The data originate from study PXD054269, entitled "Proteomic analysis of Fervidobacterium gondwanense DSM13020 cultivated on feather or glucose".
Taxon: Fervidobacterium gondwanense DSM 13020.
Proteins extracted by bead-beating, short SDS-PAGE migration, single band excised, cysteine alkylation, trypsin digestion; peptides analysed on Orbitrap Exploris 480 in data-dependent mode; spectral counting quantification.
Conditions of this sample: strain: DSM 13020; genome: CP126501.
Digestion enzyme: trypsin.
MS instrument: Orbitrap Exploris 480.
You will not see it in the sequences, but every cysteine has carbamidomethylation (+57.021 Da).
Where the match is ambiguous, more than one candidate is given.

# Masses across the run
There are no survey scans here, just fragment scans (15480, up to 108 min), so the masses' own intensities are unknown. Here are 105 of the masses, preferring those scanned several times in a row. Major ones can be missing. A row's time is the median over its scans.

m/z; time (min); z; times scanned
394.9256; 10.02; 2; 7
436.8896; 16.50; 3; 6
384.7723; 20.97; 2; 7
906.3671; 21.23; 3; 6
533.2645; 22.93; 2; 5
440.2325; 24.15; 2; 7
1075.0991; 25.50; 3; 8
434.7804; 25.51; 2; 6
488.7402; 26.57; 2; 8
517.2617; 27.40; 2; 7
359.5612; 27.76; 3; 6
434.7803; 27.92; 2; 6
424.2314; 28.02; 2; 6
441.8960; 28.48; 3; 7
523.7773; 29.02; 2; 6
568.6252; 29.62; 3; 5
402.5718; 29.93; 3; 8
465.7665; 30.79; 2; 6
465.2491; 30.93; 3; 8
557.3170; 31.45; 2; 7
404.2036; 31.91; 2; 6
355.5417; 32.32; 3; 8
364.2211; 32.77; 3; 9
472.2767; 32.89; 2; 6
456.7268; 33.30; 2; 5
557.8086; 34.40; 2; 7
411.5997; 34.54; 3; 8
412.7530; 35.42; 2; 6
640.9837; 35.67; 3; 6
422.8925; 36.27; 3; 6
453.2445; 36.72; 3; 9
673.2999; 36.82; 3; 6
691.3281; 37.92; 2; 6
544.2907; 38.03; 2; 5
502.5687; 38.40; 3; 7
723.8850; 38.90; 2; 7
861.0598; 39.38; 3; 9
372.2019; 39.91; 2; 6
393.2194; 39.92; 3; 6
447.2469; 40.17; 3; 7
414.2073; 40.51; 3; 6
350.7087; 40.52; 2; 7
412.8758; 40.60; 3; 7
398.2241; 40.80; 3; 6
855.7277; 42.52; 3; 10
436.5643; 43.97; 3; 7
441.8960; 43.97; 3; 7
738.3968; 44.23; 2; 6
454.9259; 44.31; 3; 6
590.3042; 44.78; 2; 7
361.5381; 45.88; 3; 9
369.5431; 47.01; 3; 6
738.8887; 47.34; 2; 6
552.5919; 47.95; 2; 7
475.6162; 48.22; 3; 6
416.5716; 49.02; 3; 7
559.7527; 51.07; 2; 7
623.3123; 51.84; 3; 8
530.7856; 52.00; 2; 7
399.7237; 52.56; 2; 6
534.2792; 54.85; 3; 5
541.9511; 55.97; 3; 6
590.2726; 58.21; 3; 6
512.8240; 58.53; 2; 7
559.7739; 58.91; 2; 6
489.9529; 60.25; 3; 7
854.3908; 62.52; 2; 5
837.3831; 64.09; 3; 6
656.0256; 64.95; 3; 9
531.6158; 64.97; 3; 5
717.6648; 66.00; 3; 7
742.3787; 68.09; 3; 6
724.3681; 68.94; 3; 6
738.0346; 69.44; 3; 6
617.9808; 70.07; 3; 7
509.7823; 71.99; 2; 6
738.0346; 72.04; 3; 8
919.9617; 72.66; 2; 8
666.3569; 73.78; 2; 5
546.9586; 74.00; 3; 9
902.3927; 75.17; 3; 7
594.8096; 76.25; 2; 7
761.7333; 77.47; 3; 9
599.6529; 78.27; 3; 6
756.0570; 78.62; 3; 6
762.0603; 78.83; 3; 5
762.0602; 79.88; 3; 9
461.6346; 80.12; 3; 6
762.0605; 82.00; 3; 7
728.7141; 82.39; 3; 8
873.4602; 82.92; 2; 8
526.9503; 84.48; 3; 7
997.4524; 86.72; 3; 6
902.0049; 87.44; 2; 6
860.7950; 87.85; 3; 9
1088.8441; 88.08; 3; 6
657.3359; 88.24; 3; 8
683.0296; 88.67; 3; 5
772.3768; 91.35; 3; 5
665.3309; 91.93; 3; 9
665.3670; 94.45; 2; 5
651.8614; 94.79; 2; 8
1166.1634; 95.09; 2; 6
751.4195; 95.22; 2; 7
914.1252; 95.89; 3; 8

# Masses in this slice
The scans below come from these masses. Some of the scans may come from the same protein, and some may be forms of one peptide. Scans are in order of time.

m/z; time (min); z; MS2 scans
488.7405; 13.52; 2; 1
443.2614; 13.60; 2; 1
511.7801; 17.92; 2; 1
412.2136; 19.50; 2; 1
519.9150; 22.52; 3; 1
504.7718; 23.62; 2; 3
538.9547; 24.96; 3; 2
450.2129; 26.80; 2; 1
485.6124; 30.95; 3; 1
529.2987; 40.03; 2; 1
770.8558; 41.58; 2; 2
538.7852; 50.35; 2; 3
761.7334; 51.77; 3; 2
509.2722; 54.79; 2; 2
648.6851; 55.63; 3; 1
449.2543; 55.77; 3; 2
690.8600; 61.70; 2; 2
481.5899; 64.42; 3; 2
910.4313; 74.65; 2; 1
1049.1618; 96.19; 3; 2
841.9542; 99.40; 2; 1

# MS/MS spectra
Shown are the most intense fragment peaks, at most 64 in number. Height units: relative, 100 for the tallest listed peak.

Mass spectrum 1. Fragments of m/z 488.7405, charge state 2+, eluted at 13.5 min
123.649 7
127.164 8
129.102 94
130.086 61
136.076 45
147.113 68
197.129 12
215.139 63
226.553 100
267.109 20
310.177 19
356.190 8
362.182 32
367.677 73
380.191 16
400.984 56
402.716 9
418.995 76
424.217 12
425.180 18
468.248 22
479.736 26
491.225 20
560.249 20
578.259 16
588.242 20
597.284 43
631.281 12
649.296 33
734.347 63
Assignment: EIHESAYK
Chance of being right: 99%
From: methylmalonyl-CoA mutase (SAMN02745226_00268, A0A1M7RX91)
Marked peaks: y1-H2O = 129.10 | y1-NH3 = 130.09 | Y immonium = 136.08 | y1 = 147.11 | a2 = 215.14 | int(HE) = 267.11 | y2 = 310.18 | b3-H2O = 362.18 | y6++ = 367.68 | b3 = 380.19 | y7++ = 424.22 | int(HESA) = 425.18 | y4 = 468.25 | prec-H2O++ = 479.74 | b4-H2O = 491.23 | b5-H2O = 578.26 | y5 = 597.28 | b6-H2O = 649.30 | y6 = 734.35

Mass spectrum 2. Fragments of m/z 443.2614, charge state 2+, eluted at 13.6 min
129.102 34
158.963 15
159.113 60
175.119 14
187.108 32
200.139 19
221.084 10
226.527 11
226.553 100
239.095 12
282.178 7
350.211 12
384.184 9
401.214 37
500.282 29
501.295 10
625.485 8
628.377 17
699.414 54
Assignment: SVAKVPER
Chance of being right: 99%
From: methylmalonyl-CoA mutase (SAMN02745226_00268, A0A1M7RX91)
Marked peaks: a2 = 159.11 | y1 = 175.12 | b2 = 187.11 | int(AK) = 200.14 | y6++ = 350.21 | y3-NH3 = 384.18 | y3 = 401.21 | y4 = 500.28 | y5 = 628.38 | y6 = 699.41

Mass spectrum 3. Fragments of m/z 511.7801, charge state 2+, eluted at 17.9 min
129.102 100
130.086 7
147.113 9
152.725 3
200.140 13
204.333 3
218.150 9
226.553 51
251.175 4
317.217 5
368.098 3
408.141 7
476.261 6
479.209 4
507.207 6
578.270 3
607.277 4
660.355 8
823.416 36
Assignment: AKYEDVVAK
Chance of being right: 99%
From: methylmalonyl-CoA mutase (SAMN02745226_00268, A0A1M7RX91)
Marked peaks: y1-H2O = 129.10 | y1-NH3 = 130.09 | y1 = 147.11 | b2 = 200.14 | y2 = 218.15 | y3 = 317.22 | int(YED) = 408.14 | y8++ = 476.26 | int(YEDV) = 507.21 | b5 = 607.28 | y6 = 660.36 | y7 = 823.42

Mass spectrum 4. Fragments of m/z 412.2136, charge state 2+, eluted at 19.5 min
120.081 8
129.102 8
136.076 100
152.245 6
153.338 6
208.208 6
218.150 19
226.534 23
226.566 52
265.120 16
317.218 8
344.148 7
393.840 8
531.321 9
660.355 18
Compared with scan 3, the neutral mass is about 199.13 Da lighter. The peaks in common include that scan's y2, y3 and y6.
Assignment: YEDVVAK
Chance of being right: 95%
From: methylmalonyl-CoA mutase (SAMN02745226_00268, A0A1M7RX91)
Marked peaks: y1-H2O = 129.10 | Y immonium = 136.08 | y2 = 218.15 | a2 = 265.12 | y3 = 317.22 | int(EDV) = 344.15 | y5 = 531.32 | y6 = 660.36

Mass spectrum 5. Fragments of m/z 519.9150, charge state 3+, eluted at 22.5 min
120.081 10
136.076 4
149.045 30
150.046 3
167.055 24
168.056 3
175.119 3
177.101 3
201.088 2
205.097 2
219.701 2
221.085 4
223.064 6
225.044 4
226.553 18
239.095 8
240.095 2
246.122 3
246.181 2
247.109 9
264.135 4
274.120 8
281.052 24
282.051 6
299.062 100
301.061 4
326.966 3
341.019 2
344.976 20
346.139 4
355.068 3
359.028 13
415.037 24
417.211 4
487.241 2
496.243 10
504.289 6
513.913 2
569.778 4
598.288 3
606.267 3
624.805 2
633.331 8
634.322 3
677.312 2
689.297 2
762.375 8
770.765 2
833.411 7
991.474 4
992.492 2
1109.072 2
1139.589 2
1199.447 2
Assignment: QYAGFGTAEESNKR
Chance of being right: 99%
From: methylmalonyl-CoA mutase (SAMN02745226_00268, A0A1M7RX91)
Marked peaks: F immonium = 120.08 | Y immonium = 136.08 | y1 = 175.12 | a2 = 264.14 | b2-H2O = 274.12 | b3-NH3 = 346.14 | y7++ = 417.21 | y9-H2O++ = 487.24 | y9++ = 496.24 | y4 = 504.29 | prec-H2O+++ = 513.91 | y10++ = 569.78 | y11++ = 598.29 | b6-H2O = 606.27 | y12-H2O++ = 624.81 | y5 = 633.33 | y6 = 762.38 | y7 = 833.41 | y9 = 991.47

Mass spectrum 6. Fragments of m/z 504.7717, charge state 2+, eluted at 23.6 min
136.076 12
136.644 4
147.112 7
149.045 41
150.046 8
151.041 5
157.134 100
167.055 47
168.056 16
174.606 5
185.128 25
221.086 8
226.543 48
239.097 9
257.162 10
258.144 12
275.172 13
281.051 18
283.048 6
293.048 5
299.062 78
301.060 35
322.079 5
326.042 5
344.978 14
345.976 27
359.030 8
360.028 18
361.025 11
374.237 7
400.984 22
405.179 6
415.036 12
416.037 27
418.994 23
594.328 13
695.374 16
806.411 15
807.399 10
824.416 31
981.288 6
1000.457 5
Assignment: AIETGYVQK
Chance of being right: 99%
From: methylmalonyl-CoA mutase (SAMN02745226_00268, A0A1M7RX91)
Marked peaks: Y immonium = 136.08 | y1 = 147.11 | a2 = 157.13 | b2 = 185.13 | y2-H2O = 257.16 | y2-NH3 = 258.14 | y2 = 275.17 | y3 = 374.24 | y5 = 594.33 | y6 = 695.37 | y7-H2O = 806.41 | y7-NH3 = 807.40 | y7 = 824.42

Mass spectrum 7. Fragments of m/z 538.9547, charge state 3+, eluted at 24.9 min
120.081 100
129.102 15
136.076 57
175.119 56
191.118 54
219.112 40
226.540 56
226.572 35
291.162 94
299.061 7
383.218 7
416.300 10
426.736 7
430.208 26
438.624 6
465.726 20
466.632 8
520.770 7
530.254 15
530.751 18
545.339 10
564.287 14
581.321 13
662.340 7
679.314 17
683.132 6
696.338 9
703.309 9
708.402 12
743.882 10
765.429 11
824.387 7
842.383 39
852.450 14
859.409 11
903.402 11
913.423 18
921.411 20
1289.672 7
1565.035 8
Assignment: KPTFTSTSGYEIKR
Chance of being right: 99%
From: methylmalonyl-CoA mutase (SAMN02745226_00268, A0A1M7RX91)
Marked peaks: F immonium = 120.08 | Y immonium = 136.08 | y1 = 175.12 | y6++ = 383.22 | y3 = 416.30 | y7++ = 426.74 | y9++ = 520.77 | y4 = 545.34 | b6 = 662.34 | y5 = 708.40 | y13++ = 743.88 | y6 = 765.43 | y7 = 852.45

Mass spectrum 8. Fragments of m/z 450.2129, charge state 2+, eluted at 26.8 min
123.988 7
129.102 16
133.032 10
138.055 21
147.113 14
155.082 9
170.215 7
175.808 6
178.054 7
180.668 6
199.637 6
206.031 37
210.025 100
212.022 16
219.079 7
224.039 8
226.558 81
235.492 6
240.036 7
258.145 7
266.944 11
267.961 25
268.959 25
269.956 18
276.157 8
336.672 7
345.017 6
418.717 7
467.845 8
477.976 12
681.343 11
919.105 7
Assignment: AM(ox)EYIEK
Chance of being right: 50%
From: methylmalonyl-CoA mutase (SAMN02745226_00268, A0A1M7RX91), if the peptide is right
Marked peaks: y1-H2O = 129.10 | y1 = 147.11 | b2-CH4SO = 155.08 | b2 = 219.08 | y2-H2O = 258.15 | y2 = 276.16 | y5 = 681.34

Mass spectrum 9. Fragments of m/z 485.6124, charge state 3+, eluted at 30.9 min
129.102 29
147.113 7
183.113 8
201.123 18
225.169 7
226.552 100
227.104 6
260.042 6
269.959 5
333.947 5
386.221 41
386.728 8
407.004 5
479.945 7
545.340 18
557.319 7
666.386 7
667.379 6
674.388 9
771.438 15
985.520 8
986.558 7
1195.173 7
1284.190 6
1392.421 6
Assignment: EVLKVDPELERK
Chance of being right: 99%
From: methylmalonyl-CoA mutase (SAMN02745226_00268, A0A1M7RX91)
Marked peaks: y1-H2O = 129.10 | y1 = 147.11 | a2 = 201.12 | int(PE) = 227.10 | y6++ = 386.22 | prec-NH3+++ = 479.95 | y4 = 545.34 | y9++ = 557.32 | b6-H2O = 666.39 | b6-NH3 = 667.38 | y5 = 674.39 | y6 = 771.44 | y8 = 985.52

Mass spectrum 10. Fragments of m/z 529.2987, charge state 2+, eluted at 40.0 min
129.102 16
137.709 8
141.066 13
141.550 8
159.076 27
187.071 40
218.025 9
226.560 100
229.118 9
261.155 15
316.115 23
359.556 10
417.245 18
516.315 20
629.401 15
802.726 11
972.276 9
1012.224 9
Assignment: GEEIIVGVNK
Chance of being right: 99%
From: methylmalonyl-CoA mutase (SAMN02745226_00268, A0A1M7RX91)
Marked peaks: y1-H2O = 129.10 | a2 = 159.08 | b2 = 187.07 | y2 = 261.16 | b3 = 316.12 | y4 = 417.25 | y5 = 516.32 | y6 = 629.40

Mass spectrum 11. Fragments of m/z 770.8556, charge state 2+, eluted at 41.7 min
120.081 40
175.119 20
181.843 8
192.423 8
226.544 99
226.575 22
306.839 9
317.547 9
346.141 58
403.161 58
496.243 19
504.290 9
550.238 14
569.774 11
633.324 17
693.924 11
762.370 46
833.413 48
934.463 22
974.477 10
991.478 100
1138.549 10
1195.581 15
Relative to scan 5, this peptide measures about 17.03 Da lighter. Recurring here: that scan's y1, y4, y5, y6, y7, y9, y9++ and y10++.
Assignment: (pyro)-QYAGFGTAEESNKR
Chance of being right: 99%
From: methylmalonyl-CoA mutase (SAMN02745226_00268, A0A1M7RX91)
Marked peaks: F immonium = 120.08 | y1 = 175.12 | b3 = 346.14 | b4 = 403.16 | y9++ = 496.24 | y4 = 504.29 | b5 = 550.24 | y10++ = 569.77 | y5 = 633.32 | y6 = 762.37 | y7 = 833.41 | y8 = 934.46 | y9 = 991.48 | y10 = 1138.55 | y11 = 1195.58

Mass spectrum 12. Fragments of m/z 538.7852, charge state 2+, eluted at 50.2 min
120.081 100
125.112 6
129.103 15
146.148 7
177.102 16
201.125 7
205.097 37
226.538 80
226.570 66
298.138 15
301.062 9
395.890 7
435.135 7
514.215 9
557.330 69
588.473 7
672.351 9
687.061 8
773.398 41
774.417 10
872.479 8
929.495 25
Assignment: FGVTDPEALK
Chance of being right: 99%
From: methylmalonyl-CoA mutase (SAMN02745226_00268, A0A1M7RX91)
Marked peaks: F immonium = 120.08 | y1-H2O = 129.10 | a2 = 177.10 | int(VT) = 201.13 | b2 = 205.10 | int(PEA) = 298.14 | y5 = 557.33 | y6 = 672.35 | y7 = 773.40 | y8 = 872.48 | y9 = 929.50

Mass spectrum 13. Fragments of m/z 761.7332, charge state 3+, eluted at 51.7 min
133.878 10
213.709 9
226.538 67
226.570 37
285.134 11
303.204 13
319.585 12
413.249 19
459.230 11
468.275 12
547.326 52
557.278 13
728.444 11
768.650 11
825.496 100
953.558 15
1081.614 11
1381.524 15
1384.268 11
Assignment: FHTQTGGSTLTAQQPLNNVIR
Chance of being right: 90%
From: methylmalonyl-CoA mutase (SAMN02745226_00268, A0A1M7RX91)
Marked peaks: b2 = 285.13 | y7++ = 413.25 | b11-H2O++ = 557.28 | y6 = 728.44 | y7 = 825.50 | y8 = 953.56 | y9 = 1081.61

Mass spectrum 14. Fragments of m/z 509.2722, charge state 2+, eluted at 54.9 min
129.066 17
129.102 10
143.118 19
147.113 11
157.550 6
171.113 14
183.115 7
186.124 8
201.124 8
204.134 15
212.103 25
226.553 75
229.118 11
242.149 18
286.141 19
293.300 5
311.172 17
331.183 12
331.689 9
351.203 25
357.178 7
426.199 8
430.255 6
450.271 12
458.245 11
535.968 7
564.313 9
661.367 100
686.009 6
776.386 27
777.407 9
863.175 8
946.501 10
Assignment: AGLDPNVFGK
Chance of being right: 99%
From: methylmalonyl-CoA mutase (SAMN02745226_00268, A0A1M7RX91)
Marked peaks: b2 = 129.07 | y1-H2O = 129.10 | int(GL-CO) = 143.12 | y1 = 147.11 | int(GL) = 171.11 | y2-H2O = 186.12 | int(LD-CO) = 201.12 | y2 = 204.13 | int(PN) = 212.10 | int(LD) = 229.12 | b3 = 242.15 | int(GLD) = 286.14 | int(PNV) = 311.17 | y6++ = 331.18 | y3 = 351.20 | b4 = 357.18 | int(DPNV) = 426.20 | y4 = 450.27 | y5 = 564.31 | y6 = 661.37 | y7 = 776.39 | y9 = 946.50

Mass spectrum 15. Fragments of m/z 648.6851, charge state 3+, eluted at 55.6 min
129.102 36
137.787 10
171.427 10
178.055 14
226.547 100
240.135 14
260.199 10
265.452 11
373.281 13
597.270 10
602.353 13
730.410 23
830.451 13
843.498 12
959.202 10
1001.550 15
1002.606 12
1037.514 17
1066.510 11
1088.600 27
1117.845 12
Assignment: QGVSQDKLSGTIQNDILK
Chance of being right: 90%
From: methylmalonyl-CoA mutase (SAMN02745226_00268, A0A1M7RX91)
Marked peaks: y1-H2O = 129.10 | y2 = 260.20 | y3 = 373.28 | b6-H2O = 597.27 | y5 = 602.35 | y6 = 730.41 | y15++ = 830.45 | y7 = 843.50 | y10 = 1088.60

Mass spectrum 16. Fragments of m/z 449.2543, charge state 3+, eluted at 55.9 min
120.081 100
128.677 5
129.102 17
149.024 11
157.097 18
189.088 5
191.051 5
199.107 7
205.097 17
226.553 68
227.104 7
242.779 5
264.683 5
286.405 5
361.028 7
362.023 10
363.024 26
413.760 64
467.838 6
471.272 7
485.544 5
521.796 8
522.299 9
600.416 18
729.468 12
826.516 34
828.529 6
Assignment: FGVTDPEALKLR
Chance of being right: 99%
From: methylmalonyl-CoA mutase (SAMN02745226_00268, A0A1M7RX91)
Marked peaks: F immonium = 120.08 | int(GV-CO) = 129.10 | int(GV) = 157.10 | int(PE-CO) = 199.11 | b2 = 205.10 | int(PE) = 227.10 | y7++ = 413.76 | y8++ = 471.27 | y9++ = 521.80 | y9++ 13C = 522.30 | y5 = 600.42 | y6 = 729.47 | y7 = 826.52

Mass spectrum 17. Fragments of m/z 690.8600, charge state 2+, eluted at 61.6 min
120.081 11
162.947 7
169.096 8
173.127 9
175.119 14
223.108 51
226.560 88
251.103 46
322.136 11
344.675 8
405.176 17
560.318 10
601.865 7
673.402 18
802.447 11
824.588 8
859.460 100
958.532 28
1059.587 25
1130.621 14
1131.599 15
Assignment: SYATVGEISNALR
Chance of being right: 99%
From: methylmalonyl-CoA mutase (SAMN02745226_00268, A0A1M7RX91)
Marked peaks: y1 = 175.12 | a2 = 223.11 | b2 = 251.10 | b3 = 322.14 | b4-H2O = 405.18 | y5 = 560.32 | y6 = 673.40 | y7 = 802.45 | y8 = 859.46 | y9 = 958.53 | y10 = 1059.59 | y11 = 1130.62

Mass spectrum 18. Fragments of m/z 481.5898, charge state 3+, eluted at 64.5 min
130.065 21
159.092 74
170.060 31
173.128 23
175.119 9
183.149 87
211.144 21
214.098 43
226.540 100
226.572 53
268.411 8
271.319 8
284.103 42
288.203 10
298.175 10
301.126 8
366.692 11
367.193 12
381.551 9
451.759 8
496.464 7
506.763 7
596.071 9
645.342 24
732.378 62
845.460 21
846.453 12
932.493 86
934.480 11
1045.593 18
Assignment: WNPISISGYHIR
Chance of being right: 99%
From: methylmalonyl-CoA mutase (SAMN02745226_00268, A0A1M7RX91)
Marked peaks: W immonium = 159.09 | y1 = 175.12 | int(PI-CO) = 183.15 | int(PI) = 211.14 | b2-NH3 = 284.10 | y2 = 288.20 | int(PIS) = 298.18 | b2 = 301.13 | y6++ = 366.69 | y10+++ = 381.55 | y5 = 645.34 | y6 = 732.38 | y7 = 845.46 | y8 = 932.49 | y9 = 1045.59

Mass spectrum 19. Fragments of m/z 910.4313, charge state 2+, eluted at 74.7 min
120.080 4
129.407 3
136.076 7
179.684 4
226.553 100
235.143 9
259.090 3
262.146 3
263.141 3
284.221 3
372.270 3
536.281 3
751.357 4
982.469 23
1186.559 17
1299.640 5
Assignment: YVEEIGFPGEYPYTR
Chance of being right: 90%
From: methylmalonyl-CoA mutase (SAMN02745226_00268, A0A1M7RX91)
Marked peaks: F immonium = 120.08 | Y immonium = 136.08 | a2 = 235.14 | b2 = 263.14 | y4 = 536.28 | y8 = 982.47 | y10 = 1186.56 | y11 = 1299.64

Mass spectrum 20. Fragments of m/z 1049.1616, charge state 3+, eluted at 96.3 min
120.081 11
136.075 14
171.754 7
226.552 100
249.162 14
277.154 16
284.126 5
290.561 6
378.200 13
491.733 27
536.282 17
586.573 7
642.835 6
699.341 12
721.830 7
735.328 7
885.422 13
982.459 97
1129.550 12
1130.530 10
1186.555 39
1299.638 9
Against scan 19, this peptide measures about 1325.61 Da heavier. Shared peaks include scan 19's y4, y8, y10 and y11.
Assignment: LYTPEDIEHIDYVEEIGFPGEYPYTR
Chance of being right: 90%
From: methylmalonyl-CoA mutase (SAMN02745226_00268, A0A1M7RX91)
Marked peaks: F immonium = 120.08 | Y immonium = 136.08 | a2 = 249.16 | b2 = 277.15 | b3 = 378.20 | y8++ = 491.73 | y4 = 536.28 | y5 = 699.34 | y7 = 885.42 | y8 = 982.46 | y9 = 1129.55 | y10 = 1186.56 | y11 = 1299.64

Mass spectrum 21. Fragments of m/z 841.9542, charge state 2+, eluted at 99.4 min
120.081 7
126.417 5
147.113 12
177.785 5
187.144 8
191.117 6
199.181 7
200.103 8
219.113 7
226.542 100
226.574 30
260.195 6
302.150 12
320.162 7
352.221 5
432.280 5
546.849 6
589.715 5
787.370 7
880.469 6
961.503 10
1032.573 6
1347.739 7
Assignment: AFTLADAIAYVDTAIK
Chance of being right: 90%
From: methylmalonyl-CoA mutase (SAMN02745226_00268, A0A1M7RX91)
Marked peaks: F immonium = 120.08 | y1 = 147.11 | a2 = 191.12 | b2 = 219.11 | y2 = 260.20 | b3-H2O = 302.15 | b3 = 320.16 | y4 = 432.28 | y8 = 880.47

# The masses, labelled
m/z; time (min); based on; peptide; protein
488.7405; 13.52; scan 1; EIHESAYK; methylmalonyl-CoA mutase (A0A1M7RX91)
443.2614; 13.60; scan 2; SVAKVPER; methylmalonyl-CoA mutase (A0A1M7RX91)
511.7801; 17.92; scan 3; AKYEDVVAK; methylmalonyl-CoA mutase (A0A1M7RX91)
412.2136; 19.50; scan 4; YEDVVAK; methylmalonyl-CoA mutase (A0A1M7RX91)
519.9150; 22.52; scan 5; QYAGFGTAEESNKR; methylmalonyl-CoA mutase (A0A1M7RX91)
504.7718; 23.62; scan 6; AIETGYVQK; methylmalonyl-CoA mutase (A0A1M7RX91)
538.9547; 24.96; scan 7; KPTFTSTSGYEIKR; methylmalonyl-CoA mutase (A0A1M7RX91)
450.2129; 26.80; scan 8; AM(ox)EYIEK (only a guess); methylmalonyl-CoA mutase (A0A1M7RX91), if the peptide is right
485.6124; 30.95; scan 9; EVLKVDPELERK; methylmalonyl-CoA mutase (A0A1M7RX91)
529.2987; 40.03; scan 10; GEEIIVGVNK; methylmalonyl-CoA mutase (A0A1M7RX91)
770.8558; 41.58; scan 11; (pyro)-QYAGFGTAEESNKR; methylmalonyl-CoA mutase (A0A1M7RX91)
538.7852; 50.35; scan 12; FGVTDPEALK; methylmalonyl-CoA mutase (A0A1M7RX91)
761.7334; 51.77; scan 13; FHTQTGGSTLTAQQPLNNVIR; methylmalonyl-CoA mutase (A0A1M7RX91)
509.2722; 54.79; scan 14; AGLDPNVFGK; methylmalonyl-CoA mutase (A0A1M7RX91)
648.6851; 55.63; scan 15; QGVSQDKLSGTIQNDILK; methylmalonyl-CoA mutase (A0A1M7RX91)
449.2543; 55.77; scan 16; FGVTDPEALKLR; methylmalonyl-CoA mutase (A0A1M7RX91)
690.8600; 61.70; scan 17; SYATVGEISNALR; methylmalonyl-CoA mutase (A0A1M7RX91)
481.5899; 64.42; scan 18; WNPISISGYHIR; methylmalonyl-CoA mutase (A0A1M7RX91)
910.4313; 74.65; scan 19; YVEEIGFPGEYPYTR; methylmalonyl-CoA mutase (A0A1M7RX91)
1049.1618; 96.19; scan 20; LYTPEDIEHIDYVEEIGFPGEYPYTR; methylmalonyl-CoA mutase (A0A1M7RX91)
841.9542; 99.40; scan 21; AFTLADAIAYVDTAIK; methylmalonyl-CoA mutase (A0A1M7RX91)

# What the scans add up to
- Scans 1, 2, 3, 4, 5, 6, 7, 9, 10, 11, 12, 13, 14, 15, 16, 17, 18, 19, 20 and 21: 19 peptides of methylmalonyl-CoA mutase (SAMN02745226_00268, A0A1M7RX91). These scans cover residues 10-66, 82-95, 179-196, 229-240, 251-276, 310-342, 431-447, 455-464, 475-486 and 530-542 of its 554 residues. Scan 8 may belong here too.